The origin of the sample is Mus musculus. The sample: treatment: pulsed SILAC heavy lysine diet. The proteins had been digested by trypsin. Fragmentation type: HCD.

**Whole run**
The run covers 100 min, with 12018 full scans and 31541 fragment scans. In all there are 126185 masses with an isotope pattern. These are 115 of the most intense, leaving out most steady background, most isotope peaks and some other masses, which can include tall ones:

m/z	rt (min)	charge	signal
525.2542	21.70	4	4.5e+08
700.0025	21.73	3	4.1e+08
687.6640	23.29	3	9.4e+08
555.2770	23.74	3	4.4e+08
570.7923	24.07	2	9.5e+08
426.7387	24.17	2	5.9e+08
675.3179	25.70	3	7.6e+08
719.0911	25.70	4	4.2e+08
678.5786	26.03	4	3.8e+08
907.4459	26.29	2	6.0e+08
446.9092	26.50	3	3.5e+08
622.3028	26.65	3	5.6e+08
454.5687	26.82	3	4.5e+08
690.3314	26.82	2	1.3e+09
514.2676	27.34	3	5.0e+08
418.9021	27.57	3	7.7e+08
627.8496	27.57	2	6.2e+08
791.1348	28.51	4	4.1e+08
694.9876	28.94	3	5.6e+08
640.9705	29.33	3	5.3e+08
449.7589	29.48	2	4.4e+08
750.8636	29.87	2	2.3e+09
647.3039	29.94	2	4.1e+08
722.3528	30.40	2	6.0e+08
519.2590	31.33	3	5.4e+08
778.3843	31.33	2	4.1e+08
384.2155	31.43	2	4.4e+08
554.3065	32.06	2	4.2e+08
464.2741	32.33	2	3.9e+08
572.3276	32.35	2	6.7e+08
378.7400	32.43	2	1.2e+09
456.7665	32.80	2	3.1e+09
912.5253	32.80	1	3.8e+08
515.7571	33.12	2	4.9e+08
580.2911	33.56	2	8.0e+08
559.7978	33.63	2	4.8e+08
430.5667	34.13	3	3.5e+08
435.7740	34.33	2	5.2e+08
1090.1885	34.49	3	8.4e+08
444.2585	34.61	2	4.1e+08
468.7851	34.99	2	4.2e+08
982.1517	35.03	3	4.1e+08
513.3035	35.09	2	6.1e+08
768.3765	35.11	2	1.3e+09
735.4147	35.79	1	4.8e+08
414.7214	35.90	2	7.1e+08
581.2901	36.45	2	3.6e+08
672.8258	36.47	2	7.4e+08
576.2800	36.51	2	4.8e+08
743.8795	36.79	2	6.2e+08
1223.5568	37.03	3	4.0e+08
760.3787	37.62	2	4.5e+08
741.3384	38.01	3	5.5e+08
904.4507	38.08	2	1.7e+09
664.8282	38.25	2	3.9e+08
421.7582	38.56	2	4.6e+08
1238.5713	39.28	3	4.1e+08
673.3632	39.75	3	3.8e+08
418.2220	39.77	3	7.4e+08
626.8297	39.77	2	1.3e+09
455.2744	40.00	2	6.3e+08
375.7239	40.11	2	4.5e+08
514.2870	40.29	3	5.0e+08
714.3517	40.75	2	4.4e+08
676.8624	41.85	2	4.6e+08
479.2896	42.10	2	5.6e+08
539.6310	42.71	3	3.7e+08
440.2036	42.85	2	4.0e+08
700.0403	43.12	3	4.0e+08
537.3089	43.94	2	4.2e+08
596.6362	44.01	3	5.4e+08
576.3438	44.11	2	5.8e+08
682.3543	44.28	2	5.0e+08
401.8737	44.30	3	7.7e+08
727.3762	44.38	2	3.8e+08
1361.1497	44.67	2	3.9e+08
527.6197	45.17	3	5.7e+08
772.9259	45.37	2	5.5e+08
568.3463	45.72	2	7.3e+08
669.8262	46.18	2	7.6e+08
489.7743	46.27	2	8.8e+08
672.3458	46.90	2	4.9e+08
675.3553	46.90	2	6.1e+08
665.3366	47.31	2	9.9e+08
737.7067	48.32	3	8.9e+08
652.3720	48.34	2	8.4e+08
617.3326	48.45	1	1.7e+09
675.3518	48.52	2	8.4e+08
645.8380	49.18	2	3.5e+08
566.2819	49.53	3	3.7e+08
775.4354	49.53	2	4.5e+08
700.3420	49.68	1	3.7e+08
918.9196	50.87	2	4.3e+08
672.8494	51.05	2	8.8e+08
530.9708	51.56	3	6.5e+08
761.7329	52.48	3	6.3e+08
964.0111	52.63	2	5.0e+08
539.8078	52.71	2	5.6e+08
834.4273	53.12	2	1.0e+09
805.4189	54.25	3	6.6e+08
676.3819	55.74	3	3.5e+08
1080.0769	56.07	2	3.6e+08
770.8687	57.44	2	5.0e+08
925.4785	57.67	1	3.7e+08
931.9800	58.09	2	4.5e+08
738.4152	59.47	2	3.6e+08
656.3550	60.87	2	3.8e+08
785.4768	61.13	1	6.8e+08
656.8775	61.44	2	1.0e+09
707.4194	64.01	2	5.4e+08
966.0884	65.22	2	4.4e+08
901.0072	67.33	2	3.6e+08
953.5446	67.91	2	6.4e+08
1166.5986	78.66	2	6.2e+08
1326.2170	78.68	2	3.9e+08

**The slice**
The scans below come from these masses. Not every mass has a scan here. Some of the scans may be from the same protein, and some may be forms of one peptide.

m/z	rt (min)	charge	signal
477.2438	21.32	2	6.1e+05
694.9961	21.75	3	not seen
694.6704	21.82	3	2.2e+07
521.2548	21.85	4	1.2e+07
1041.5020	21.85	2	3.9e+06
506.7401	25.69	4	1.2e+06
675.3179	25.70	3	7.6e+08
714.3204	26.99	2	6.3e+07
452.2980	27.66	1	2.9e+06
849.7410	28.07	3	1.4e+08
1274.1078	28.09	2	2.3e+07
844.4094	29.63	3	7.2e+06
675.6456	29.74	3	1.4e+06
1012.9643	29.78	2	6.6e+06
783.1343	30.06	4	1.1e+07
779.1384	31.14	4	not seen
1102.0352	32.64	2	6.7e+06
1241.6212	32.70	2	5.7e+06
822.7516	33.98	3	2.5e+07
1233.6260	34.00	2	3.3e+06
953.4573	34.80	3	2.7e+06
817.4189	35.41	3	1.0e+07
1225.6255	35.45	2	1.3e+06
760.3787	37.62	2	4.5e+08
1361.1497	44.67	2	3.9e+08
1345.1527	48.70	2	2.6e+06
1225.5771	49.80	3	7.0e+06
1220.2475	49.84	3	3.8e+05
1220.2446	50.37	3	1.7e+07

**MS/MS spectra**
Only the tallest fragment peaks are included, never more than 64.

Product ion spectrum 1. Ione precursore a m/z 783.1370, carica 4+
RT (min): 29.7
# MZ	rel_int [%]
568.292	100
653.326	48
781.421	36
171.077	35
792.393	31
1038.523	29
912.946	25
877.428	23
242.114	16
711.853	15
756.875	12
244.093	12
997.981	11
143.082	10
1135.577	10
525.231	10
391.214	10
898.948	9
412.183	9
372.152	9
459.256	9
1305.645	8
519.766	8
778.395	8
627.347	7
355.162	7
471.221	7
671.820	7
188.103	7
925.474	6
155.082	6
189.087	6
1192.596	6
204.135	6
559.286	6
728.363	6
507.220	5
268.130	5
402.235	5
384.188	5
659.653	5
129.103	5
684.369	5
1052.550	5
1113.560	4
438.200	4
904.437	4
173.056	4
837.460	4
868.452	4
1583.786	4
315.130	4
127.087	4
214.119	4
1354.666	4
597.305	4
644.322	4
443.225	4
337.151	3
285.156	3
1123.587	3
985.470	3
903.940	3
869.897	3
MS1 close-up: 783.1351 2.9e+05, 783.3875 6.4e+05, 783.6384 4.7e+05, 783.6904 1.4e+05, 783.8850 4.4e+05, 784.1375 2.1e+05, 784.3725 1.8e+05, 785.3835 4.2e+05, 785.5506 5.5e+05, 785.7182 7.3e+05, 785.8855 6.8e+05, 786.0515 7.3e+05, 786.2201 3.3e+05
Proposed sequence: DGAAGVKGDRGETGALGAP(ox)GAP(ox)GPP(ox)GSPGPAGPTGK (moderate, 75%)
Source protein: Collagen alpha-1(II) chain (Col2a1, P28481), if the peptide is right
Marked peaks: 127.087 is int(GP-28); 129.103 is y1-18; 143.082 is int(AA); 155.082 is int(GP); 171.077 is int(P(ox)G); 173.056 is b2; 204.135 is y2; 242.114 is int(GAP(ox)); 244.093 is b3; 268.130 is int(P(ox)GP); 315.130 is b4; 355.162 is int(P(ox)GAP(ox)); 372.152 is b5; 391.214 is y9^2; 402.235 is y4; 412.183 is int(P(ox)GAP(ox)G); 438.200 is int(P(ox)GPP(ox)G); 443.225 is a6; 459.256 is y5; 471.221 is b6; 519.766 is y12^2; 525.231 is int(P(ox)GPP(ox)GS); 559.286 is y13-18^2; 568.292 is y13^2; 627.347 is y7; 644.322 is y15-18^2; 653.326 is y15^2; 671.820 is b15^2; 684.369 is y8; 728.363 is b16^2; 756.875 is b17^2; 781.421 is y9; 792.393 is b18^2; 868.452 is y10; 877.428 is b20^2; 903.940 is b21-18^2; 904.437 is b21-17^2; 912.946 is b21^2; 925.474 is y11; 997.981 is b23^2; 1038.523 is y12; 1135.577 is y13; 1192.596 is y14; 1305.645 is y15; 1583.786 is b18

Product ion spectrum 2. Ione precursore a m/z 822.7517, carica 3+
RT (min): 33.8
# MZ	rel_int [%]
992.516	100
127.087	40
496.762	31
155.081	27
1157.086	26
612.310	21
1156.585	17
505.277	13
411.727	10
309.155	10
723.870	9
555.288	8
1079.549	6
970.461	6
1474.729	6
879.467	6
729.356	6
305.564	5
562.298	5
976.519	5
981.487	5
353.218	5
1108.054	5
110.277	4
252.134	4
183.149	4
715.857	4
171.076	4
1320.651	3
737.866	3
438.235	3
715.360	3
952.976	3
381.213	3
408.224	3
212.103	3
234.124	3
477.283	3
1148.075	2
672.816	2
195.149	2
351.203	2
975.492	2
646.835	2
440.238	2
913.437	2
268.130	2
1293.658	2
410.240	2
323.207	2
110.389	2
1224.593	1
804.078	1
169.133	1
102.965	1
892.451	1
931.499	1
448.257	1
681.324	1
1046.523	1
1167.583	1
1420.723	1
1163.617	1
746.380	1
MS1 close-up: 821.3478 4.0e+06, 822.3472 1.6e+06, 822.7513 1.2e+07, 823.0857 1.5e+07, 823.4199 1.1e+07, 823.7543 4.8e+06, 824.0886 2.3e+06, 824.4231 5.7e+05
Proposed sequence: GPPGPVGPSGKDGSNGIP(ox)GPIGP(ox)P(ox)GPR (very weak, 35%); GPPGPVGPSGKDGSNGIP(ox)GPIGPP(ox)GP(ox)R (very weak, 35%)
Source protein: Collagen alpha-1(II) chain (Col2a1, P28481), if the peptide is right
Marked peaks under the best match: 127.087 is a2; 155.081 is b2; 171.076 is int(P(ox)G); 234.124 is b3-18; 252.134 is b3; 268.130 is int(P(ox)GP); 309.155 is b4; 351.203 is int(PGPV); 381.213 is int(IP(ox)GP); 408.224 is int(PGPVG); 411.727 is y8^2; 438.235 is int(PVGPS); 440.238 is y9^2; 448.257 is int(PPGPV); 477.283 is a6; 496.762 is y10^2; 505.277 is b6; 555.288 is y5; 562.298 is b7; 612.310 is y6; 672.816 is b16-17^2; 681.324 is b16^2; 729.356 is b17-17^2; 737.866 is b17^2; 746.380 is b9; 879.467 is y9; 931.499 is b11; 952.976 is y20^2; 975.492 is y10-17; 981.487 is y21^2; 992.516 is y10; 1046.523 is b12; 1079.549 is y23^2; 1108.054 is y24^2; 1148.075 is y25-17^2; 1156.585 is y25^2; 1157.086 is y25^2 13C; 1420.723 is y15; 1474.729 is b17

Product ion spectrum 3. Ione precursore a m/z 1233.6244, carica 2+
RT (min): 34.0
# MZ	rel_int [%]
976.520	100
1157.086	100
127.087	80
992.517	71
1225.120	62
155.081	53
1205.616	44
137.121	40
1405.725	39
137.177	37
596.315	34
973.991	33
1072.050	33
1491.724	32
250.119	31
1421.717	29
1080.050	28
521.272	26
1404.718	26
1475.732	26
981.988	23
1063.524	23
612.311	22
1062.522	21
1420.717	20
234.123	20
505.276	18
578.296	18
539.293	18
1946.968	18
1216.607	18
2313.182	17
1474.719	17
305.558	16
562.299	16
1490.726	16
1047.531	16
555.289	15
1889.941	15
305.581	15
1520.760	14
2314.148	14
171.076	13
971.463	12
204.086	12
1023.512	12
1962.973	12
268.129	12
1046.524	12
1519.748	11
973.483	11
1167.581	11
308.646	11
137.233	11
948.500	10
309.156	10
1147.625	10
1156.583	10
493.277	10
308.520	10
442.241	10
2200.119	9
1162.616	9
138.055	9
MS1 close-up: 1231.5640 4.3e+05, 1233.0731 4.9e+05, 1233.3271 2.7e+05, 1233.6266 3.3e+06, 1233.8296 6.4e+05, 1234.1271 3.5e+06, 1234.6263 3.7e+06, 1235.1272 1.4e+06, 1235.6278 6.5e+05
Proposed sequence: no reliable match

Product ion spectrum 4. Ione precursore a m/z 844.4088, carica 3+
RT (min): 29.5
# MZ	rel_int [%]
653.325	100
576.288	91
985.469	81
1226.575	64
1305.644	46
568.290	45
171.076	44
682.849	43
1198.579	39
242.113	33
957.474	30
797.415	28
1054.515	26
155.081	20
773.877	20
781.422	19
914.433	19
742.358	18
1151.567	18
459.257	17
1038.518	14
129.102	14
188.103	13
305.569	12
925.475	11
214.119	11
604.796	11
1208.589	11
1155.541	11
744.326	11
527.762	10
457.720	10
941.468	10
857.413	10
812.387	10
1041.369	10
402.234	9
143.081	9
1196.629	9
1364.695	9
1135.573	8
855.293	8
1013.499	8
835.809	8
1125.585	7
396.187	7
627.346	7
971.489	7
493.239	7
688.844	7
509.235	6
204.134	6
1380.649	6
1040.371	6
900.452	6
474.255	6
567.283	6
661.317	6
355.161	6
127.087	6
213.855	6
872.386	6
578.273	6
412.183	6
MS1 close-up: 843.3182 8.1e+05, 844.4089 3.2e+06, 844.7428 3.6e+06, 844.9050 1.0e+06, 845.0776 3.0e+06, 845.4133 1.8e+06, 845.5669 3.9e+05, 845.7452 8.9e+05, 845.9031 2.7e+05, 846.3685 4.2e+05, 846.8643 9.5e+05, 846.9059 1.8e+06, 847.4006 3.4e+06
Proposed sequence: GDRGETGALGAP(ox)GAPGPP(ox)GSP(ox)GPAGPTGK (moderate, 70%)
Source protein: Collagen alpha-1(II) chain (Col2a1, P28481), if the peptide is right
Marked peaks: 127.087 is int(PG-28); 129.102 is y1-18; 143.081 is int(P(ox)G-28); 155.081 is int(PG); 171.076 is int(P(ox)G); 204.134 is y2; 242.113 is int(GAP(ox)); 355.161 is int(PP(ox)GS); 396.187 is int(P(ox)GAPG); 402.234 is y4; 457.720 is b10^2; 459.257 is y5; 493.239 is b11^2; 509.235 is int(PGPP(ox)GS); 527.762 is y12^2; 567.283 is y13-18^2; 576.288 is y13^2; 578.273 is b13^2; 604.796 is y14^2; 627.346 is y7; 653.325 is y15^2; 688.844 is y16^2; 744.326 is b8; 773.877 is y18^2; 797.415 is y9; 857.413 is b9; 914.433 is b10; 941.468 is y11; 957.474 is a11; 985.469 is b11; 1054.515 is y12; 1151.567 is y13; 1155.541 is b13; 1198.579 is a14; 1208.589 is y14; 1226.575 is b14; 1305.644 is y15; 1380.649 is b16

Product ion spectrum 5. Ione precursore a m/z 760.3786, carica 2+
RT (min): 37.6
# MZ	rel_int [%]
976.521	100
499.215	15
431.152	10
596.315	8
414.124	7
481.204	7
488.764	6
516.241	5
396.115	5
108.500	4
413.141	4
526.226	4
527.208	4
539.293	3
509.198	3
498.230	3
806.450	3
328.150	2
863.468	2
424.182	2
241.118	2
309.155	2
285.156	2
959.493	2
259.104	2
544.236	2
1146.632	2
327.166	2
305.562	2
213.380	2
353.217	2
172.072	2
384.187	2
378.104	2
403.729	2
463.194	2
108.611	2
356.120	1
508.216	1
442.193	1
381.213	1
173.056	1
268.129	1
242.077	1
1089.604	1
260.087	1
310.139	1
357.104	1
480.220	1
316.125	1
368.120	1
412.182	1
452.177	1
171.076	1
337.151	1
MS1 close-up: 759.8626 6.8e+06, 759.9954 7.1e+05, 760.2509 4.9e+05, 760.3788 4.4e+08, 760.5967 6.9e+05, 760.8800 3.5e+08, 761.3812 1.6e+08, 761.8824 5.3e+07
Proposed sequence: DGSNGIP(ox)GPIGPP(ox)GPR (moderate, 65%)
Source protein: Collagen alpha-1(II) chain (Col2a1, P28481), if the peptide is right
Marked peaks: 171.076 is int(P(ox)G); 172.072 is int(NG); 173.056 is b2; 242.077 is b3-18; 259.104 is int(GSN); 260.087 is b3; 268.129 is int(P(ox)GP); 285.156 is int(NGI); 316.125 is int(GSNG); 356.120 is b4-18; 357.104 is b4-17; 381.213 is int(IP(ox)GP); 403.729 is y8^2; 413.141 is b5-18; 414.124 is b5-17; 431.152 is b5; 488.764 is y10^2; 516.241 is a6; 526.226 is b6-18; 527.208 is b6-17; 539.293 is y5; 544.236 is b6; 596.315 is y6; 806.450 is y8; 863.468 is y9; 959.493 is y10-17; 976.521 is y10; 1089.604 is y11; 1146.632 is y12

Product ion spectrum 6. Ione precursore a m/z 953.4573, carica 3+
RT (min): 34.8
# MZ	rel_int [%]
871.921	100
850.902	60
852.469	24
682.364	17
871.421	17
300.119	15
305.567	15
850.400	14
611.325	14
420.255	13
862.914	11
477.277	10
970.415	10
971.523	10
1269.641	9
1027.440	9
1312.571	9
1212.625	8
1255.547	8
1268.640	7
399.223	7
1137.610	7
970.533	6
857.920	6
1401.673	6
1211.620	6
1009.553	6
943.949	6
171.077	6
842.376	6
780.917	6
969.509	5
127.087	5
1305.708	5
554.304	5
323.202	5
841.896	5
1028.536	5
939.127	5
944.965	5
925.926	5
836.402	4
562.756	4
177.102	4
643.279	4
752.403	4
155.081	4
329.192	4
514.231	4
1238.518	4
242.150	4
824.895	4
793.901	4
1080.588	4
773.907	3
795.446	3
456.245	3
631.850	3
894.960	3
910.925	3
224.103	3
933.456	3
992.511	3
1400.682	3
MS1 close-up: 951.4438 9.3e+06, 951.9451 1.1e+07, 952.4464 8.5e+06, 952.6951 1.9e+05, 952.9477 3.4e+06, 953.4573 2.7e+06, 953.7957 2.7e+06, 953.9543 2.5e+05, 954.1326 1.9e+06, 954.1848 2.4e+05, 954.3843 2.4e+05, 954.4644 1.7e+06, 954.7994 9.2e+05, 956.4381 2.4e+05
Proposed sequence: QGDRGEAGAQGPMGPSGPAGAR(cit)GIAGPQGPR (strong, 90%)
Source protein: Collagen alpha-1(II) chain (Col2a1, P28481)
Marked peaks: 242.150 is int(GIA); 329.192 is y3; 514.231 is b5; 554.304 is y5; 562.756 is b12^2; 611.325 is y6; 643.279 is b6; 682.364 is y7; 773.907 is y17^2; 793.901 is y18-17^2; 795.446 is y8; 842.376 is b9; 852.469 is y9; 1009.553 is y10; 1080.588 is y11; 1137.610 is y12; 1238.518 is b13-17; 1255.547 is b13; 1305.708 is y14; 1312.571 is b14

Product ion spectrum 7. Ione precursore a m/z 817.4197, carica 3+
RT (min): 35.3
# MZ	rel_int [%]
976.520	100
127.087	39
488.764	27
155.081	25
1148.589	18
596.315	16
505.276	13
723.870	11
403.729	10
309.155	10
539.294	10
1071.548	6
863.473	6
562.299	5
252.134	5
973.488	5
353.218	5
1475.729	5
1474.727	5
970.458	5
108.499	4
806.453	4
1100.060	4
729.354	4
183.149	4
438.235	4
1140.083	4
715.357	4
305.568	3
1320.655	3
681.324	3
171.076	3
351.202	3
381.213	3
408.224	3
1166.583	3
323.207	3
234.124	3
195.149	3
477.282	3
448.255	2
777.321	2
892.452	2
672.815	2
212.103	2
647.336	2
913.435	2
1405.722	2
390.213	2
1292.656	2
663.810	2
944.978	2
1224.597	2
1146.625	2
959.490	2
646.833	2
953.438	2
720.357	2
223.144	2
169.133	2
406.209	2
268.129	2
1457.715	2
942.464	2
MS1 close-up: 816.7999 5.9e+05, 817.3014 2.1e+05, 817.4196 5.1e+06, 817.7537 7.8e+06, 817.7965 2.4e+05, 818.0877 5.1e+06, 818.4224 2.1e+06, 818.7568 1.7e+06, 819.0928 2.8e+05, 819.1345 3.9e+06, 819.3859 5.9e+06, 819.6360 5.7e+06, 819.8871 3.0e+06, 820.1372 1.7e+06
Proposed sequence: GPPGPVGPSGKDGSNGIP(ox)GPIGPP(ox)GPR (moderate, 65%)
Source protein: Collagen alpha-1(II) chain (Col2a1, P28481), if the peptide is right
Marked peaks: 127.087 is a2; 155.081 is b2; 171.076 is int(P(ox)G); 234.124 is b3-18; 252.134 is b3; 268.129 is int(P(ox)GP); 309.155 is b4; 351.202 is int(PGPV); 381.213 is int(IP(ox)GP); 403.729 is y8^2; 406.209 is b5; 408.224 is int(PGPVG); 438.235 is int(PVGPS); 448.255 is int(PPGPV); 477.282 is a6; 488.764 is y10^2; 505.276 is b6; 539.294 is y5; 562.299 is b7; 596.315 is y6; 672.815 is b16-17^2; 681.324 is b16^2; 729.354 is b17-17^2; 806.453 is y8; 863.473 is y9; 944.978 is y20^2; 959.490 is y10-17; 973.488 is y21^2; 976.520 is y10; 1071.548 is y23^2; 1100.060 is y24^2; 1140.083 is y25-17^2; 1146.625 is y12; 1148.589 is y25^2; 1474.727 is b17; 1475.729 is b17 13C

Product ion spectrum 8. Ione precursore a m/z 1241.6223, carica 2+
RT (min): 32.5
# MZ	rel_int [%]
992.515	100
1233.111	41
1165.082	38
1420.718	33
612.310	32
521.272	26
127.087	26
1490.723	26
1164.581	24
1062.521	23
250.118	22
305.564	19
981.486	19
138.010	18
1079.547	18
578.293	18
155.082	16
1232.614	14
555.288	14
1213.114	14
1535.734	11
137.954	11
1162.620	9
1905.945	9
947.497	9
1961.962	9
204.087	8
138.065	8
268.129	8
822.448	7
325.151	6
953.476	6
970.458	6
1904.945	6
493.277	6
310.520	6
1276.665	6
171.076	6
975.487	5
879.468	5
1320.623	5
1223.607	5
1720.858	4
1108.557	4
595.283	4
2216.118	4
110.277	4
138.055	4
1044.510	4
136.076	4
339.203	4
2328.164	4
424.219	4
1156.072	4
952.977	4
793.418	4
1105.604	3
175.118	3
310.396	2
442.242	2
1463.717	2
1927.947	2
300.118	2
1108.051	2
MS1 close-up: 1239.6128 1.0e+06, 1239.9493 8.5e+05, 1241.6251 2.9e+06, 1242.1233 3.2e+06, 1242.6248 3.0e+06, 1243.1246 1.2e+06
Proposed sequence: GPP(ox)GPVGPSGKDGSNGIP(ox)GPIGP(ox)P(ox)GPR (moderate, 65%)
Source protein: Collagen alpha-1(II) chain (Col2a1, P28481), if the peptide is right
Marked peaks: 127.087 is a2; 155.082 is b2; 171.076 is int(P(ox)G); 175.118 is y1; 250.118 is b3-18; 268.129 is b3; 325.151 is b4; 424.219 is int(P(ox)GPVG); 442.242 is y4; 493.277 is a6; 521.272 is b6; 555.288 is y5; 578.293 is b7; 595.283 is y6-17; 612.310 is y6; 822.448 is y8; 879.468 is y9; 947.497 is b11; 952.977 is y20^2; 953.476 is y20^2 13C; 975.487 is y10-17; 981.486 is y21^2; 992.515 is y10; 1044.510 is b12-18; 1062.521 is b12; 1079.547 is y23^2; 1105.604 is y11; 1108.051 is y24^2; 1108.557 is y24^2 13C; 1156.072 is y25-17^2; 1162.620 is y12; 1164.581 is y25^2; 1165.082 is y25^2 13C; 1213.114 is y26^2; 1232.614 is precursor-18^2; 1233.111 is precursor-17^2; 1276.665 is y13; 1320.623 is b15; 1420.718 is y15; 1490.723 is b17; 1535.734 is y16; 1720.858 is y18; 1904.945 is y20; 1905.945 is y20 13C; 1927.947 is b22; 1961.962 is y21; 2328.164 is y25

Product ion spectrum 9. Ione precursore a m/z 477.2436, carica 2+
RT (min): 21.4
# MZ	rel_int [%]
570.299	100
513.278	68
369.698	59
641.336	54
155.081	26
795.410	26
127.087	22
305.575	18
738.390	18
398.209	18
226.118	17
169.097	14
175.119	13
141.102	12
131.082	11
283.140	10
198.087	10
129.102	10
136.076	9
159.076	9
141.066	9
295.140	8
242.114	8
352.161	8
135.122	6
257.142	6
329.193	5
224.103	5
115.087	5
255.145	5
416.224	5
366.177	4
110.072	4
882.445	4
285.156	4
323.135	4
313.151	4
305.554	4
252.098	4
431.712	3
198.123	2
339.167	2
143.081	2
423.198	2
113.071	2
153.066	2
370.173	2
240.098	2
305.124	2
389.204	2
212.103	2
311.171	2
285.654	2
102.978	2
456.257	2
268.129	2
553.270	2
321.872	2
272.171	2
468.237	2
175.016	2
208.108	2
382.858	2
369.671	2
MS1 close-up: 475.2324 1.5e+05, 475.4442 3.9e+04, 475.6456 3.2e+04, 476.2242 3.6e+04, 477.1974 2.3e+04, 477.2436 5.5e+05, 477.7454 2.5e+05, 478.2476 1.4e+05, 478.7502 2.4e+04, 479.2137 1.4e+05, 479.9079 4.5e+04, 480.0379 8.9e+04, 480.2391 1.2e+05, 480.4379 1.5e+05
Proposed sequence: ASGPAGPSGPR (very strong, 99%)
Source protein: Collagen alpha-1(II) chain (Col2a1, P28481)
Marked peaks: 127.087 is int(GP-28); 131.082 is a2; 141.066 is b2-18; 141.102 is int(PA-28); 155.081 is int(GP); 159.076 is b2; 169.097 is int(PA); 175.119 is y1; 198.087 is b3-18; 224.103 is int(SGP-18); 226.118 is int(GPA); 242.114 is int(SGP); 255.145 is y2-17; 257.142 is y5^2; 272.171 is y2; 283.140 is int(GPAG); 285.156 is a4; 285.654 is y6^2; 295.140 is b4-18; 313.151 is b4; 329.193 is y3; 339.167 is int(PSGP); 366.177 is b5-18; 369.698 is y8^2; 389.204 is y9-18^2; 398.209 is y9^2; 416.224 is y4; 423.198 is b6-18; 468.237 is precursor-18^2; 513.278 is y5; 553.270 is y6-17; 570.299 is y6; 641.336 is y7; 738.390 is y8; 795.410 is y9; 882.445 is y10

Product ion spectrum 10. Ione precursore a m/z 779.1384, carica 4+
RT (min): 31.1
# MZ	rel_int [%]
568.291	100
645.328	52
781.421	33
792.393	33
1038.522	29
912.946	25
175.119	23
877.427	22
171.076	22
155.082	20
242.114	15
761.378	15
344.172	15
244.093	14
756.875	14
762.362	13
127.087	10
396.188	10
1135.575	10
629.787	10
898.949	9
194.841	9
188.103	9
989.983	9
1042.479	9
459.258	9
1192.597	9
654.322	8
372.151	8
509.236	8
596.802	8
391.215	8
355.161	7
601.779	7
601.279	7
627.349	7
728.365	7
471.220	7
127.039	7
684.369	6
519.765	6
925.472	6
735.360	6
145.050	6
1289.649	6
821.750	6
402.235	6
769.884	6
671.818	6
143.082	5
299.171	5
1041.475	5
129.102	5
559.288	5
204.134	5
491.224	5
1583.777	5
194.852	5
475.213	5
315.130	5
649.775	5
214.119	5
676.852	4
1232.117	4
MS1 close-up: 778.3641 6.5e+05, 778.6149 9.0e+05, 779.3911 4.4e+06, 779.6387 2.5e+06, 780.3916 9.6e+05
Proposed sequence: DGAAGVKGDRGETGALGAP(ox)GAPGPP(ox)GSPGPAGPTGK (moderate, 75%)
Source protein: Collagen alpha-1(II) chain (Col2a1, P28481), if the peptide is right
Marked peaks: 127.087 is int(PG-28); 129.102 is y1-18; 143.082 is int(AA); 155.082 is int(PG); 171.076 is int(P(ox)G); 204.134 is y2; 242.114 is int(GAP(ox)); 244.093 is b3; 299.171 is int(AAGV); 315.130 is b4; 355.161 is int(PP(ox)GS); 372.151 is b5; 391.215 is y9^2; 396.188 is int(P(ox)GAPG); 402.235 is y4; 459.258 is y5; 471.220 is b6; 509.236 is int(PGPP(ox)GS); 519.765 is y12^2; 559.288 is y13-18^2; 568.291 is y13^2; 596.802 is y14^2; 627.349 is y7; 645.328 is y15^2; 671.818 is b15^2; 684.369 is y8; 728.365 is b16^2; 756.875 is b17^2; 781.421 is y9; 792.393 is b18^2; 877.427 is b20^2; 912.946 is b21^2; 925.472 is y11; 989.983 is b23^2; 1038.522 is y12; 1135.575 is y13; 1192.597 is y14; 1289.649 is y15; 1583.777 is b18

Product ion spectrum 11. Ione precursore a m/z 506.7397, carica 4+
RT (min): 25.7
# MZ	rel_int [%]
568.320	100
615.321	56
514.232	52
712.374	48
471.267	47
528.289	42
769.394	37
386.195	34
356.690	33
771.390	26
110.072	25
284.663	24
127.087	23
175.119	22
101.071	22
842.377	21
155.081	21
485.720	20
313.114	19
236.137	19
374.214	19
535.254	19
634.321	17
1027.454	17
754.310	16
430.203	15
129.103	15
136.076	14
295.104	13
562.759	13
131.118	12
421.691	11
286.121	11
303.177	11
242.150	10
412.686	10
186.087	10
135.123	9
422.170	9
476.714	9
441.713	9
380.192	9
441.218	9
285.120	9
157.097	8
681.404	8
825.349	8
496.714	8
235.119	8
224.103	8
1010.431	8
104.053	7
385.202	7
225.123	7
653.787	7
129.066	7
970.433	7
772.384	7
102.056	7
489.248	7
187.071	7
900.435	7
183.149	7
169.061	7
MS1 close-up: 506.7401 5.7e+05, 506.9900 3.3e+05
Relative to scan 6, this peptide measures about 834.42 Da lighter. Shared peaks include that scan's b5, b9 and b12^2. Moved by the same mass, divided by the ion's charge: that scan's y17^2 to 356.690 (y8^2 here).
Proposed sequence: QGDRGEAGAQGPMGPSGPAGAR (very strong, 99%)
Source protein: Collagen alpha-1(II) chain (Col2a1, P28481)
Marked peaks: 101.071 is a1; 102.056 is imm. E; 104.053 is imm. M; 127.087 is int(GP-28); 129.066 is int(AG); 155.081 is int(GP); 169.061 is b2-17; 175.119 is y1; 186.087 is b2; 187.071 is int(GE); 236.137 is y5^2; 286.121 is int(GPM); 303.177 is y3; 356.690 is y8^2; 374.214 is y4; 385.202 is y9^2; 412.686 is b9-18^2; 421.691 is b9^2; 441.713 is y10-18^2; 471.267 is y5; 476.714 is b10-18^2; 485.720 is b10^2; 514.232 is b5; 528.289 is y6; 562.759 is b12^2; 615.321 is y7; 712.374 is y8; 754.310 is b8-17; 769.394 is y9; 825.349 is b9-17; 842.377 is b9; 900.435 is y10; 970.433 is b10; 1010.431 is b11-17; 1027.454 is b11

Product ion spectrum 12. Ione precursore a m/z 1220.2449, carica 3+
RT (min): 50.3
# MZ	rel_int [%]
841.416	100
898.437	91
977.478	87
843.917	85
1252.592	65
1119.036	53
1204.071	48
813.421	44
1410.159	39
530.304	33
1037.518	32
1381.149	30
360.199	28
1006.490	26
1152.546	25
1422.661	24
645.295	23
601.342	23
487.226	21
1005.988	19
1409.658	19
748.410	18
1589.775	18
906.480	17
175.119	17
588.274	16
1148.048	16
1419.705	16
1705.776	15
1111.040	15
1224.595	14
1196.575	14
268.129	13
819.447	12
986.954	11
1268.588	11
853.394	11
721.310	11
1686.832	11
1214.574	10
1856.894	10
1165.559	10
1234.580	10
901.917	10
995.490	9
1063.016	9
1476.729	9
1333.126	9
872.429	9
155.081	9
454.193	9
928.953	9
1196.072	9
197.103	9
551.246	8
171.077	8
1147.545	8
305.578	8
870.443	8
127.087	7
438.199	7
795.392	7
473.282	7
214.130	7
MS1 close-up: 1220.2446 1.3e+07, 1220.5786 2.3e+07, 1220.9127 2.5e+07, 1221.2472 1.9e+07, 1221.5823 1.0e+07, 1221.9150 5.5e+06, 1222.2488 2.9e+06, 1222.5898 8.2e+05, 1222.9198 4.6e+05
Proposed sequence: GRSGETGPVGPP(ox)GSP(ox)GP(ox)P(ox)GPP(ox)GPP(ox)GPGIDMSAFAGLGQR (moderate, 75%)
Source protein: Collagen alpha-1(II) chain (Col2a1, P28481), if the peptide is right
Marked peaks: 127.087 is int(GP-28); 155.081 is int(GP); 171.077 is int(P(ox)G); 175.119 is y1; 197.103 is b2-17; 214.130 is b2; 268.129 is int(GPP(ox)); 360.199 is y3; 438.199 is int(P(ox)GPP(ox)G); 454.193 is int(P(ox)GP(ox)P(ox)G); 473.282 is y4; 487.226 is b5; 530.304 is y5; 551.246 is int(P(ox)GP(ox)P(ox)GP); 588.274 is b6; 601.342 is y6; 645.295 is b7; 748.410 is y7; 795.392 is y16^2; 813.421 is a9; 819.447 is y8; 841.416 is b9; 843.917 is y17^2; 853.394 is b19^2; 870.443 is a10; 872.429 is y18^2; 898.437 is b10; 901.917 is b20^2; 906.480 is y9; 928.953 is y19^2; 977.478 is y20^2; 986.954 is b22^2; 995.490 is b11; 1005.988 is y21^2; 1006.490 is y21^2 13C; 1037.518 is y10; 1119.036 is y23^2; 1147.545 is y24^2; 1148.048 is y24^2 13C; 1152.546 is y11; 1165.559 is b13; 1204.071 is y25^2; 1214.574 is precursor-17^3; 1224.595 is a14; 1234.580 is b14-18; 1252.592 is b14; 1381.149 is y29^2; 1409.658 is y30^2; 1410.159 is y30^2 13C; 1419.705 is y14; 1422.661 is b16; 1476.729 is y15; 1589.775 is y16; 1686.832 is y17; 1705.776 is b19; 1856.894 is y19

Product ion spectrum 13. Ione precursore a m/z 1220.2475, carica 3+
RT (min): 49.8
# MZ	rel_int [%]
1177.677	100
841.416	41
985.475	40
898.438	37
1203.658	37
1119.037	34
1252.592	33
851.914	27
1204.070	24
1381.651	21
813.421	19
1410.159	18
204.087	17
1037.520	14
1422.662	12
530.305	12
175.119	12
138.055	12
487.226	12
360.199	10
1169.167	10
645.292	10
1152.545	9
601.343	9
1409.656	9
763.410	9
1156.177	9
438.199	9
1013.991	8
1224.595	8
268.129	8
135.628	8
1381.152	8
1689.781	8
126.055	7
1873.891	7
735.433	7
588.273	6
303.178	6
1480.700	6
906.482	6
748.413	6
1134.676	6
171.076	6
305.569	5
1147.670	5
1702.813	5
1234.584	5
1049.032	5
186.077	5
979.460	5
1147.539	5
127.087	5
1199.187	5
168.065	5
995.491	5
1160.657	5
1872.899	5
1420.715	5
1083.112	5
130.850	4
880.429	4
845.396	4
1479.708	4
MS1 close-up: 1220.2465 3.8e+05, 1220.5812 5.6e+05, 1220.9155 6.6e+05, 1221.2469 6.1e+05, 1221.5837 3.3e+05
Proposed sequence: GRSGETGPVGPP(ox)GSP(ox)GPP(ox)GPP(ox)GPP(ox)GP(ox)GIDMSAFAGLGQR (moderate, 65%)
Source protein: Collagen alpha-1(II) chain (Col2a1, P28481), if the peptide is right
Marked peaks: 171.076 is int(P(ox)G); 175.119 is y1; 268.129 is int(GPP(ox)); 303.178 is y2; 360.199 is y3; 438.199 is int(P(ox)GPP(ox)G); 487.226 is b5; 530.305 is y5; 588.273 is b6; 601.343 is y6; 645.292 is b7; 748.413 is y7; 813.421 is a9; 841.416 is b9; 845.396 is b19^2; 851.914 is y17^2; 880.429 is y18^2; 898.438 is b10; 906.482 is y9; 985.475 is y20^2; 995.491 is b11; 1013.991 is y21^2; 1037.520 is y10; 1119.037 is y23^2; 1147.539 is y24^2; 1152.545 is y11; 1204.070 is y25^2; 1224.595 is a14; 1234.584 is b14-18; 1252.592 is b14; 1381.152 is y29^2; 1381.651 is y29^2 13C; 1409.656 is y30^2; 1410.159 is y30^2 13C; 1422.662 is b16; 1689.781 is b19; 1702.813 is y17; 1872.899 is y19; 1873.891 is y19 13C

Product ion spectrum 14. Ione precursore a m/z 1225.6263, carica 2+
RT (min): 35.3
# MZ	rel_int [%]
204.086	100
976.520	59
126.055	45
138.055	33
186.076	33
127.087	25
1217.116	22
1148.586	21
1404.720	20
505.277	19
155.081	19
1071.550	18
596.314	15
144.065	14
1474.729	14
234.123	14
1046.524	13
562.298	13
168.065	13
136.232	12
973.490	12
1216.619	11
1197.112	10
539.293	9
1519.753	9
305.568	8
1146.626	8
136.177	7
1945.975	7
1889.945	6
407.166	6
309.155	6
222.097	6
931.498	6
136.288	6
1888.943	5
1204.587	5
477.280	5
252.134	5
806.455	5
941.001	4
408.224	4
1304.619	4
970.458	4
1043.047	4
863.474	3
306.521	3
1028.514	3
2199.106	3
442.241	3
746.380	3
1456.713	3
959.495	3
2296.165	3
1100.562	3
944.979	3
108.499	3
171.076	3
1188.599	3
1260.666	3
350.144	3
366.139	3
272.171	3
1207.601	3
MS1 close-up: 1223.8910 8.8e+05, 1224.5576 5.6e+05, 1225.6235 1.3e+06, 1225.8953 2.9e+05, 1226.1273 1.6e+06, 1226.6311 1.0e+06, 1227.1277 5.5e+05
Proposed sequence: GPPGPVGPSGKDGSNGIP(ox)GPIGPP(ox)GPR (moderate, 75%)
Source protein: Collagen alpha-1(II) chain (Col2a1, P28481), if the peptide is right
Marked peaks: 127.087 is a2; 155.081 is b2; 171.076 is int(P(ox)G); 234.123 is b3-18; 252.134 is b3; 272.171 is y2; 309.155 is b4; 408.224 is int(PGPVG); 442.241 is y4; 477.280 is a6; 505.277 is b6; 539.293 is y5; 562.298 is b7; 596.314 is y6; 746.380 is b9; 806.455 is y8; 863.474 is y9; 931.498 is b11; 944.979 is y20^2; 959.495 is y10-17; 973.490 is y21^2; 976.520 is y10; 1028.514 is b12-18; 1046.524 is b12; 1071.550 is y23^2; 1146.626 is y12; 1148.586 is y25^2; 1188.599 is y26-17^2; 1197.112 is y26^2; 1216.619 is precursor-18^2; 1217.116 is precursor-17^2; 1260.666 is y13; 1304.619 is b15; 1404.720 is y15; 1456.713 is b17-18; 1474.729 is b17; 1519.753 is y16; 1888.943 is y20; 1889.945 is y20 13C; 1945.975 is y21; 2199.106 is y24; 2296.165 is y25

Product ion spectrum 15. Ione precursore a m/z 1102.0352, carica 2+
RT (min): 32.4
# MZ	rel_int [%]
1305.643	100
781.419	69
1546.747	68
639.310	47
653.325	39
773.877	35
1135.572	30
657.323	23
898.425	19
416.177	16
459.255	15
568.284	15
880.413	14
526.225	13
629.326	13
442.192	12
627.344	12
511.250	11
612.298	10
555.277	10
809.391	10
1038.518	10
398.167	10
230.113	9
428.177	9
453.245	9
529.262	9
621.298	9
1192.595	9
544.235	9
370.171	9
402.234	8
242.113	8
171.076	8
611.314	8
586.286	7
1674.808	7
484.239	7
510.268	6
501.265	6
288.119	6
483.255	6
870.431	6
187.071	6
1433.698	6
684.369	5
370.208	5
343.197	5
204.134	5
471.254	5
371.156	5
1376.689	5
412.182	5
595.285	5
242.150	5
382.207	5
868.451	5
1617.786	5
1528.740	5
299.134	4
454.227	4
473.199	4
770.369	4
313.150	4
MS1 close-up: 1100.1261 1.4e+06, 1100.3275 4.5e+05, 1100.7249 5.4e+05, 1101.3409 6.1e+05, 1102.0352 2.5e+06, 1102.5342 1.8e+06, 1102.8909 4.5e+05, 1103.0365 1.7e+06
Proposed sequence: GETGALGAP(ox)GAP(ox)GPP(ox)GSPGPAGPTGK (moderate, 75%)
Source protein: Collagen alpha-1(II) chain (Col2a1, P28481), if the peptide is right
Marked peaks: 171.076 is int(P(ox)G); 187.071 is b2; 204.134 is y2; 230.113 is int(TGA); 242.113 is int(GAP(ox)); 242.150 is int(GAL); 288.119 is b3; 299.134 is int(GAP(ox)G); 313.150 is int(AP(ox)GA); 343.197 is int(TGAL); 398.167 is b5-18; 402.234 is y4; 412.182 is int(P(ox)GAP(ox)G); 416.177 is b5; 459.255 is y5; 501.265 is a6; 511.250 is b6-18; 529.262 is b6; 568.284 is y13^2; 586.286 is b7; 627.344 is y7; 629.326 is a8; 639.310 is b8-18; 653.325 is y15^2; 657.323 is b8; 684.369 is y8; 770.369 is b9; 773.877 is y18^2; 781.419 is y9; 809.391 is y19^2; 868.451 is y10; 870.431 is a11; 880.413 is b11-18; 898.425 is b11; 1038.518 is y12; 1135.572 is y13; 1192.595 is y14; 1305.643 is y15; 1376.689 is y16; 1433.698 is y17; 1528.740 is y18-18; 1546.747 is y18; 1617.786 is y19; 1674.808 is y20

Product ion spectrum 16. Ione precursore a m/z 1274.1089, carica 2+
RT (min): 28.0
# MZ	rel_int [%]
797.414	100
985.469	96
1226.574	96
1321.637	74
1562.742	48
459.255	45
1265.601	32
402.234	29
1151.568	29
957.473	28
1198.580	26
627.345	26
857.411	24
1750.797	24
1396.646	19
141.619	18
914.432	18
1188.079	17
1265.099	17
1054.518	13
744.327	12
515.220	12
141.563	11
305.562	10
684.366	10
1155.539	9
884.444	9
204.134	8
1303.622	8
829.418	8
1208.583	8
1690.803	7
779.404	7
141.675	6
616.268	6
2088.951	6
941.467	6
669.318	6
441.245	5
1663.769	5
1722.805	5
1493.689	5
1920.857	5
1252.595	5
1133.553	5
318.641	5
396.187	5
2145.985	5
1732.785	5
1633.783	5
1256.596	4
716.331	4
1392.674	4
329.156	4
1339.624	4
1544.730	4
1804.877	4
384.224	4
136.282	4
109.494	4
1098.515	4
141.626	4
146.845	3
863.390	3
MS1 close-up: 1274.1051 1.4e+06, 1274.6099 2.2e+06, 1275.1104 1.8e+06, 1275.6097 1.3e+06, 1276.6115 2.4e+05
Proposed sequence: GDRGETGALGAP(ox)GAP(ox)GPP(ox)GSP(ox)GPAGPTGK (strong, 90%)
Source protein: Collagen alpha-1(II) chain (Col2a1, P28481)
Marked peaks: 204.134 is y2; 329.156 is b3; 384.224 is y4-18; 396.187 is int(P(ox)GPAG); 402.234 is y4; 441.245 is y5-18; 459.255 is y5; 515.220 is b5; 616.268 is b6; 627.345 is y7; 684.366 is y8; 716.331 is a8; 744.327 is b8; 779.404 is y9-18; 797.414 is y9; 829.418 is a9; 857.411 is b9; 884.444 is y10; 914.432 is b10; 941.467 is y11; 957.473 is y23-18^2; 985.469 is b11; 1054.518 is y12; 1098.515 is b12; 1133.553 is y13-18; 1151.568 is y13; 1155.539 is b13; 1188.079 is y27^2; 1198.580 is a14; 1208.583 is y14; 1226.574 is b14; 1265.099 is precursor-18^2; 1265.601 is precursor-17^2; 1303.622 is y15-18; 1321.637 is y15; 1339.624 is b15; 1392.674 is y16; 1396.646 is b16; 1493.689 is b17; 1544.730 is y18-18; 1562.742 is y18; 1633.783 is y19; 1663.769 is b19; 1690.803 is y20; 1722.805 is a20; 1732.785 is b20-18; 1750.797 is b20; 1920.857 is b22; 2088.951 is b24; 2145.985 is b25

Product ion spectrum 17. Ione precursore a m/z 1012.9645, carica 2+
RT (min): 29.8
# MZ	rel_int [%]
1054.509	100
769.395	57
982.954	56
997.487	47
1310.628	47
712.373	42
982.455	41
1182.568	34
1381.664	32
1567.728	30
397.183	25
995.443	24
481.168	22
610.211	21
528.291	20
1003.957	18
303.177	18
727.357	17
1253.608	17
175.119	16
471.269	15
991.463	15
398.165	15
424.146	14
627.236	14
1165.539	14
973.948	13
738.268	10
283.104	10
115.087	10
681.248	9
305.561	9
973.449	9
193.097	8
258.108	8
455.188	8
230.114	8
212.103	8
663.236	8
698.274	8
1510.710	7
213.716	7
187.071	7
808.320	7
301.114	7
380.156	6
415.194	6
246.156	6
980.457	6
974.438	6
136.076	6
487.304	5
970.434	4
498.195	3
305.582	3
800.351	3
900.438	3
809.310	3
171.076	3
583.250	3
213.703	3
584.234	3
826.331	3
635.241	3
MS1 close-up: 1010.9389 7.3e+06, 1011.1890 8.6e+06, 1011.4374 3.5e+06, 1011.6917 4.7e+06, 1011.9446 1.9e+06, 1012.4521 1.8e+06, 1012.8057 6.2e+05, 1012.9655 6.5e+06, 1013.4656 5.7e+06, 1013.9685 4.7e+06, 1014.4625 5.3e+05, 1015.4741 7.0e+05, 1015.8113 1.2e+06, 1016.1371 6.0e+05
Against scan 11, the neutral mass is about 0.98 Da heavier. Shared peaks include that scan's y1, y3, y5, y6, y8, y9 and y10.
Proposed sequence: QGDR(cit)GEAGAQGPMGPSGPAGAR (very strong, 99%)
Source protein: Collagen alpha-1(II) chain (Col2a1, P28481)
Marked peaks: 175.119 is y1; 187.071 is int(GE); 246.156 is y2; 258.108 is int(GEA); 283.104 is b3-18; 301.114 is b3; 303.177 is y3; 415.194 is int(R(cit)GEA); 471.269 is y5; 498.195 is b5-17; 528.291 is y6; 627.236 is b6-17; 698.274 is b7-17; 712.373 is y8; 769.395 is y9; 900.438 is y10; 980.457 is y11-17; 997.487 is y11; 1003.957 is precursor-18^2; 1054.509 is y12; 1165.539 is y13-17; 1182.568 is y13; 1253.608 is y14; 1310.628 is y15; 1381.664 is y16; 1510.710 is y17; 1567.728 is y18

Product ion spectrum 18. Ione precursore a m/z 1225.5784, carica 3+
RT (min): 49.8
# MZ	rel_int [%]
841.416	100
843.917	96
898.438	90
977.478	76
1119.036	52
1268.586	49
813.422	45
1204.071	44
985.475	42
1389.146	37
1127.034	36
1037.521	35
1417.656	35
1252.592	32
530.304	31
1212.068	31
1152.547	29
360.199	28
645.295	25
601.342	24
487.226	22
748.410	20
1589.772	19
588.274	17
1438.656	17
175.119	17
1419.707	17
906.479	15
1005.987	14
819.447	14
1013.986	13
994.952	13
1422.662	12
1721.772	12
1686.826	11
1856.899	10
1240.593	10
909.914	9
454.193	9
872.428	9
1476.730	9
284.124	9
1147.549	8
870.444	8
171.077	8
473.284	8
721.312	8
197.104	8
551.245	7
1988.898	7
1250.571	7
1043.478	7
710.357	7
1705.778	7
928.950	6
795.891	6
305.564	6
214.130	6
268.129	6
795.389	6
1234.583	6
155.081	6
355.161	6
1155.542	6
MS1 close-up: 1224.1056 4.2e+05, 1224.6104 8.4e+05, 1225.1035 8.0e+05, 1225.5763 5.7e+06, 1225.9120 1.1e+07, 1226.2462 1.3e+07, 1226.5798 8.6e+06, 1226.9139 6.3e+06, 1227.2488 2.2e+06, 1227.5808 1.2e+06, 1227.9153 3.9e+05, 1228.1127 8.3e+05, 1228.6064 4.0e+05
Proposed sequence: GRSGETGPVGP(ox)P(ox)GSP(ox)GP(ox)P(ox)GPP(ox)GPP(ox)GPGIDMSAFAGLGQR (moderate, 75%)
Source protein: Collagen alpha-1(II) chain (Col2a1, P28481), if the peptide is right
Marked peaks: 155.081 is int(GP); 171.077 is int(GP(ox)); 175.119 is y1; 197.104 is b2-17; 214.130 is b2; 268.129 is int(P(ox)GP); 284.124 is int(GP(ox)P(ox)); 360.199 is y3; 454.193 is int(P(ox)GP(ox)P(ox)G); 473.284 is y4; 487.226 is b5; 530.304 is y5; 551.245 is int(P(ox)GP(ox)P(ox)GP); 588.274 is b6; 601.342 is y6; 645.295 is b7; 710.357 is y14^2; 748.410 is y7; 795.389 is y16^2; 795.891 is y16^2 13C; 813.422 is a9; 819.447 is y8; 841.416 is b9; 843.917 is y17^2; 870.444 is a10; 872.428 is y18^2; 898.438 is b10; 906.479 is y9; 909.914 is b20^2; 928.950 is y19^2; 977.478 is y20^2; 994.952 is b22^2; 1005.987 is y21^2; 1037.521 is y10; 1043.478 is b23^2; 1119.036 is y23^2; 1147.549 is y24^2; 1152.547 is y11; 1204.071 is y25^2; 1240.593 is a14; 1250.571 is b14-18; 1268.586 is b14; 1389.146 is y29^2; 1417.656 is y30^2; 1419.707 is y14; 1438.656 is b16; 1476.730 is y15; 1589.772 is y16; 1686.826 is y17; 1721.772 is b19; 1856.899 is y19; 1988.898 is b22

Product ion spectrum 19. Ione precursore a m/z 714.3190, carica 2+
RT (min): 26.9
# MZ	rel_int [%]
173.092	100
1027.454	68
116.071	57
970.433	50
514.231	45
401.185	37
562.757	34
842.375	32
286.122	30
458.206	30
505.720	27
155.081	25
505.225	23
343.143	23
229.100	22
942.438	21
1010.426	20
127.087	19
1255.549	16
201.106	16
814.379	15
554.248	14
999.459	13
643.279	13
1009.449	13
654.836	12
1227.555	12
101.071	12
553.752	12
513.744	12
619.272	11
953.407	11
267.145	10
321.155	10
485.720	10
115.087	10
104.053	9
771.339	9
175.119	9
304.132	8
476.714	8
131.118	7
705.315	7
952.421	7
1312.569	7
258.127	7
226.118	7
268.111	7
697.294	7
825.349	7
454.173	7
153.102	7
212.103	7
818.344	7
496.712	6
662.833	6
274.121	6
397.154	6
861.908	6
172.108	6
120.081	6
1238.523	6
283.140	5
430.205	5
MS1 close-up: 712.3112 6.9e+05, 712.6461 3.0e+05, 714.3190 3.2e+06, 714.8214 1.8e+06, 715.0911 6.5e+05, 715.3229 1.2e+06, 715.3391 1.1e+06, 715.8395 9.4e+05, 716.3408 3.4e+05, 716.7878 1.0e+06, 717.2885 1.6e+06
Against scan 11, the neutral mass is about 596.31 Da lighter. The peaks in common include that scan's b5, b9, b10, b10^2, b11 and b12^2. Moved by the same mass: that scan's y8 to 116.071 (y1 here), y9 to 173.092 (y2 here), y10 to 304.132 (y3 here).
Proposed sequence: QGDRGEAGAQGPMGP (very strong, 99%)
Source protein: Collagen alpha-1(II) chain (Col2a1, P28481)
Marked peaks: 101.071 is a1; 104.053 is imm. M; 116.071 is y1; 155.081 is y2-18; 173.092 is y2; 201.106 is int(PM-28); 229.100 is int(PM); 283.140 is int(QGP); 286.122 is y3-18; 304.132 is y3; 343.143 is int(GPMG); 401.185 is y4; 458.206 is y5; 476.714 is b10-18^2; 485.720 is b10^2; 505.225 is b11-18^2; 505.720 is b11-17^2; 514.231 is b5; 553.752 is b12-18^2; 554.248 is b12-17^2; 562.757 is b12^2; 619.272 is b13-18^2; 643.279 is b6; 697.294 is b7-17; 705.315 is precursor-18^2; 771.339 is b8; 814.379 is a9; 825.349 is b9-17; 842.375 is b9; 942.438 is a10; 952.421 is b10-18; 953.407 is b10-17; 970.433 is b10; 999.459 is a11; 1009.449 is b11-18; 1010.426 is b11-17; 1027.454 is b11; 1227.555 is a13; 1238.523 is b13-17; 1255.549 is b13; 1312.569 is b14

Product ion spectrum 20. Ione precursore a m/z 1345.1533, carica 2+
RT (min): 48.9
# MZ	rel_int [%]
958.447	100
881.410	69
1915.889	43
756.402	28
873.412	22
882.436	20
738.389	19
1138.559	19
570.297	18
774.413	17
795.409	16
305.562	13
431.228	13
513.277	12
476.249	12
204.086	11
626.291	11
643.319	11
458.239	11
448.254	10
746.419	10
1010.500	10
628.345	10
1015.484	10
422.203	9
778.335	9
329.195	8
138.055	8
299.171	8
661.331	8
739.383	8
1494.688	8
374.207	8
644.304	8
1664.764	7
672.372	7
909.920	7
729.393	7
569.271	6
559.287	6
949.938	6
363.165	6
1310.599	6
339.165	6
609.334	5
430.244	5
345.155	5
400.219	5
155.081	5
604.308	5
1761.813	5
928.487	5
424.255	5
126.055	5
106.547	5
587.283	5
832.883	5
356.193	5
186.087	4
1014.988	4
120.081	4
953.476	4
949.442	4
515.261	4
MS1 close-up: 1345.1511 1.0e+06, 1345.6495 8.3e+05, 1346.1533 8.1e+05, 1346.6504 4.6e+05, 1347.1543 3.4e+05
Compared with scan 9, this peptide measures about 1735.82 Da heavier. The peaks in common include that scan's y3, y5, y6, y8, y9 and y10.
Proposed sequence: GFTGLQGLPGPP(ox)GPSGDQGASGPAGPSGPR (moderate, 70%)
Source protein: Collagen alpha-1(II) chain (Col2a1, P28481), if the peptide is right
Marked peaks: 120.081 is imm. F; 155.081 is int(PG); 186.087 is int(QG); 299.171 is int(GLQ); 329.195 is y3; 339.165 is int(PSGP); 345.155 is b4-18; 356.193 is int(GLQG); 363.165 is b4; 400.219 is int(TGLQ); 422.203 is int(PGPP(ox)G); 448.254 is a5; 458.239 is b5-18; 476.249 is b5; 513.277 is y5; 570.297 is y6; 587.283 is b6-17; 604.308 is b6; 643.319 is b7-18; 644.304 is b7-17; 661.331 is b7; 738.389 is y8; 739.383 is y8 13C; 746.419 is a8; 756.402 is b8-18; 774.413 is b8; 795.409 is y9; 832.883 is y19^2; 881.410 is y20^2; 882.436 is y10; 909.920 is y21^2; 928.487 is b10; 949.442 is y22-18^2; 949.938 is y22-17^2; 953.476 is y11; 958.447 is y22^2; 1010.500 is y12; 1014.988 is y23^2; 1015.484 is y23^2 13C; 1310.599 is y15; 1494.688 is y17; 1664.764 is y19; 1761.813 is y20; 1915.889 is y22

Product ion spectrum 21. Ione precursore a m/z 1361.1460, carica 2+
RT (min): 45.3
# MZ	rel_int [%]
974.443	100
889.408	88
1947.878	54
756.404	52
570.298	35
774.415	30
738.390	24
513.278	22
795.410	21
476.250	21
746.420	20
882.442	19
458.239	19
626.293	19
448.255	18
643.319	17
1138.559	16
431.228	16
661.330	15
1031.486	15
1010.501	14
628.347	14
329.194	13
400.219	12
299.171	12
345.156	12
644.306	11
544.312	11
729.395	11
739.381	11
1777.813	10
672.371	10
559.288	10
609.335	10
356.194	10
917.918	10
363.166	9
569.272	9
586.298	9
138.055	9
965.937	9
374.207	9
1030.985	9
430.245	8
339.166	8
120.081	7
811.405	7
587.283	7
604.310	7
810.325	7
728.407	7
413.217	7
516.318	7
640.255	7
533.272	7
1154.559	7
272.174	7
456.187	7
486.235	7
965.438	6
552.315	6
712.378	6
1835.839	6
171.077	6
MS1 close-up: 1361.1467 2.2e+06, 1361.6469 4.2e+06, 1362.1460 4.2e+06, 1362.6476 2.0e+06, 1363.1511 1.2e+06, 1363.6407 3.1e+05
Proposed sequence: GFTGLQGLP(ox)GPP(ox)GP(ox)SGDQGASGPAGPSGPR (weak, 40%); GFTGLQGLP(ox)GP(ox)P(ox)GPSGDQGASGPAGPSGPR (very weak, 35%)
Source protein: Collagen alpha-1(II) chain (Col2a1, P28481), if the peptide is right
Marked peaks under the best match: 120.081 is imm. F; 171.077 is int(P(ox)G); 272.174 is y2; 299.171 is int(GLQ); 329.194 is y3; 339.166 is int(PSGP); 345.156 is b4-18; 356.194 is int(GLQG); 363.166 is b4; 400.219 is int(TGLQ); 448.255 is a5; 458.239 is b5-18; 476.250 is b5; 513.278 is y5; 570.298 is y6; 586.298 is b6-18; 587.283 is b6-17; 604.310 is b6; 643.319 is b7-18; 644.306 is b7-17; 661.330 is b7; 738.390 is y8; 739.381 is y8 13C; 746.420 is a8; 756.404 is b8-18; 774.415 is b8; 795.410 is y9; 882.442 is y10; 889.408 is y20^2; 917.918 is y21^2; 965.438 is y22-18^2; 965.937 is y22-17^2; 974.443 is y22^2; 1010.501 is y12; 1030.985 is y23^2; 1031.486 is y23^2 13C; 1138.559 is y13; 1777.813 is y20; 1947.878 is y22

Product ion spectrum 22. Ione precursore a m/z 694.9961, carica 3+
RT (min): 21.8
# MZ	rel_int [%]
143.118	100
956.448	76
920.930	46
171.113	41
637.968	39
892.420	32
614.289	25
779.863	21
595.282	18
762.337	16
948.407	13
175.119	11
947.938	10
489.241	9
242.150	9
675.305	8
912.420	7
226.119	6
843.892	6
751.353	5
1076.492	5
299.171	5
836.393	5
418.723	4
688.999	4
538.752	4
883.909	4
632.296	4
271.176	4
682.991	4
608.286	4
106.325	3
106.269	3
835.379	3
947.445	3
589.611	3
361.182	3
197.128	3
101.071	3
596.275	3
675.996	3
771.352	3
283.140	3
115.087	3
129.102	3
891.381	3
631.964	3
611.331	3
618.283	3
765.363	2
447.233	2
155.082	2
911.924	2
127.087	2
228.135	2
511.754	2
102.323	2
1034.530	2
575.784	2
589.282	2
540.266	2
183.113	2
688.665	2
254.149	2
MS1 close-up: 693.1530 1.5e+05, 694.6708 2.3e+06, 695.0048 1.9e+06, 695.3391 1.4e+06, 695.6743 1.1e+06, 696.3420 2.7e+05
Proposed sequence: GIAGPQGPRGDKGESGEQGER via the M+1 peak (strong, 90%)
Source protein: Collagen alpha-1(II) chain (Col2a1, P28481)
Marked peaks: 101.071 is imm. Q; 127.087 is int(GP-28); 143.118 is a2; 155.082 is int(GP); 171.113 is b2; 175.119 is y1; 226.119 is int(PQ); 242.150 is b3; 271.176 is a4; 283.140 is int(GPQ); 299.171 is b4; 361.182 is y3; 489.241 is y4; 538.752 is y10^2; 611.331 is int(PRGDKG); 614.289 is y18^3; 618.283 is y5; 637.968 is y19^3; 675.305 is y6; 688.665 is precursor-18^3; 688.999 is precursor-17^3; 751.353 is y14^2; 762.337 is y7; 771.352 is y15-17^2; 779.863 is y15^2; 835.379 is y16-17^2; 843.892 is y16^2; 883.909 is y17-17^2; 891.381 is y8; 892.420 is y17^2; 911.924 is y18-18^2; 912.420 is y18-17^2; 920.930 is y18^2; 947.445 is y19-18^2; 947.938 is y19-17^2; 948.407 is y9; 956.448 is y19^2; 1076.492 is y10

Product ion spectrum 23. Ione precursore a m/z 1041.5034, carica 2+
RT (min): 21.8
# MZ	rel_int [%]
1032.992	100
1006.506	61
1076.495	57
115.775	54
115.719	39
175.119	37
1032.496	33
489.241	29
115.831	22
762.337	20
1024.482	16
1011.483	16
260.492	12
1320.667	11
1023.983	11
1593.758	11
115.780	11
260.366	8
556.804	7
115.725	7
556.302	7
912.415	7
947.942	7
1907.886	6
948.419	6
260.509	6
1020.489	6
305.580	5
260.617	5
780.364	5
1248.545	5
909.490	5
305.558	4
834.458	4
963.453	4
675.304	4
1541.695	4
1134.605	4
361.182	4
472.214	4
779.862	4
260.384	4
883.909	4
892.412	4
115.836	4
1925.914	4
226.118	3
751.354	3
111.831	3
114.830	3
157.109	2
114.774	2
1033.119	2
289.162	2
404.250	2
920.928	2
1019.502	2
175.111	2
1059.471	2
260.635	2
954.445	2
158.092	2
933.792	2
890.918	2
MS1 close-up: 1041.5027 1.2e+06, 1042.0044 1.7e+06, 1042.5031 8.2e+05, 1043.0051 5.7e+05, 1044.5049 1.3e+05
Proposed sequence: GIAGPQGPRGDKGESGEQGER (very strong, 99%)
Source protein: Collagen alpha-1(II) chain (Col2a1, P28481)
Marked peaks: 157.109 is y1-18; 158.092 is y1-17; 175.119 is y1; 226.118 is int(PQ); 361.182 is y3; 472.214 is y4-17; 489.241 is y4; 675.304 is y6; 751.354 is y14^2; 762.337 is y7; 779.862 is y15^2; 780.364 is y15^2 13C; 834.458 is b9; 883.909 is y17-17^2; 892.412 is y17^2; 912.415 is y18-17^2; 920.928 is y18^2; 947.942 is y19-17^2; 954.445 is b20^2; 1006.506 is b11; 1032.496 is precursor-18^2; 1032.992 is precursor-17^2; 1059.471 is y10-17; 1076.495 is y10; 1134.605 is b12; 1248.545 is y12; 1320.667 is b14; 1541.695 is y15-17; 1593.758 is b17; 1907.886 is b20

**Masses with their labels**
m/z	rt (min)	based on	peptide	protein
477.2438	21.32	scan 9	ASGPAGPSGPR	Col2a1
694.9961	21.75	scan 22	GIAGPQGPRGDKGESGEQGER via the M+1 peak	Col2a1
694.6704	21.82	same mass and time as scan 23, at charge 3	GIAGPQGPRGDKGESGEQGER	Col2a1
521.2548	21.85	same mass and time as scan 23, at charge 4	GIAGPQGPRGDKGESGEQGER	Col2a1
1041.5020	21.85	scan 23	GIAGPQGPRGDKGESGEQGER	Col2a1
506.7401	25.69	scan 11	QGDRGEAGAQGPMGPSGPAGAR	Col2a1
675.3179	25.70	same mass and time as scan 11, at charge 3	QGDRGEAGAQGPMGPSGPAGAR	Col2a1
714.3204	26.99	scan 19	QGDRGEAGAQGPMGP	Col2a1
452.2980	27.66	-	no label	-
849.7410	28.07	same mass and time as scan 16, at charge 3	GDRGETGALGAP(ox)GAP(ox)GPP(ox)GSP(ox)GPAGPTGK	Col2a1
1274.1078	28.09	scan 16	GDRGETGALGAP(ox)GAP(ox)GPP(ox)GSP(ox)GPAGPTGK	Col2a1
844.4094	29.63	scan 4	GDRGETGALGAP(ox)GAPGPP(ox)GSP(ox)GPAGPTGK (uncertain)	Col2a1, if the peptide is right
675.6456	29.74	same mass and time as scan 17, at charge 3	QGDR(cit)GEAGAQGPMGPSGPAGAR	Col2a1
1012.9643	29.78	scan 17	QGDR(cit)GEAGAQGPMGPSGPAGAR	Col2a1
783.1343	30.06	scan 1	DGAAGVKGDRGETGALGAP(ox)GAP(ox)GPP(ox)GSPGPAGPTGK (uncertain)	Col2a1, if the peptide is right
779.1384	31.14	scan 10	DGAAGVKGDRGETGALGAP(ox)GAPGPP(ox)GSPGPAGPTGK (uncertain)	Col2a1, if the peptide is right
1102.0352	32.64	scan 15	GETGALGAP(ox)GAP(ox)GPP(ox)GSPGPAGPTGK (uncertain)	Col2a1, if the peptide is right
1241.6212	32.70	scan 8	GPP(ox)GPVGPSGKDGSNGIP(ox)GPIGP(ox)P(ox)GPR (uncertain)	Col2a1, if the peptide is right
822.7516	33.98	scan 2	GPPGPVGPSGKDGSNGIP(ox)GPIGP(ox)P(ox)GPR (only a guess)	Col2a1, if the peptide is right
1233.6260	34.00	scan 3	no label	-
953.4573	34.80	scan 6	QGDRGEAGAQGPMGPSGPAGAR(cit)GIAGPQGPR	Col2a1
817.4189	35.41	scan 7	GPPGPVGPSGKDGSNGIP(ox)GPIGPP(ox)GPR (uncertain)	Col2a1, if the peptide is right
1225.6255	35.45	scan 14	GPPGPVGPSGKDGSNGIP(ox)GPIGPP(ox)GPR (uncertain)	Col2a1, if the peptide is right
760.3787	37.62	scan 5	DGSNGIP(ox)GPIGPP(ox)GPR (uncertain)	Col2a1, if the peptide is right
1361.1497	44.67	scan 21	GFTGLQGLP(ox)GPP(ox)GP(ox)SGDQGASGPAGPSGPR (only a guess)	Col2a1, if the peptide is right
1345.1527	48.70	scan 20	GFTGLQGLPGPP(ox)GPSGDQGASGPAGPSGPR (uncertain)	Col2a1, if the peptide is right
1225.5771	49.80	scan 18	GRSGETGPVGP(ox)P(ox)GSP(ox)GP(ox)P(ox)GPP(ox)GPP(ox)GPGIDMSAFAGLGQR (uncertain)	Col2a1, if the peptide is right
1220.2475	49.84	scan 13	GRSGETGPVGPP(ox)GSP(ox)GPP(ox)GPP(ox)GPP(ox)GP(ox)GIDMSAFAGLGQR (uncertain)	Col2a1, if the peptide is right
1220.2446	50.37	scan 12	GRSGETGPVGPP(ox)GSP(ox)GP(ox)P(ox)GPP(ox)GPP(ox)GPGIDMSAFAGLGQR (uncertain)	Col2a1, if the peptide is right

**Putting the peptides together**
- Scans 6, 9, 11, 16, 17, 19, 22 and 23: 6 peptides of Collagen alpha-1(II) chain (Col2a1, P28481). These scans cover residues 1056-1127 and 1153-1163 of its 1487 residues. Scans 1, 2, 4, 5, 7, 8, 10, 12, 13, 14, 15, 18, 20 and 21 may belong here too.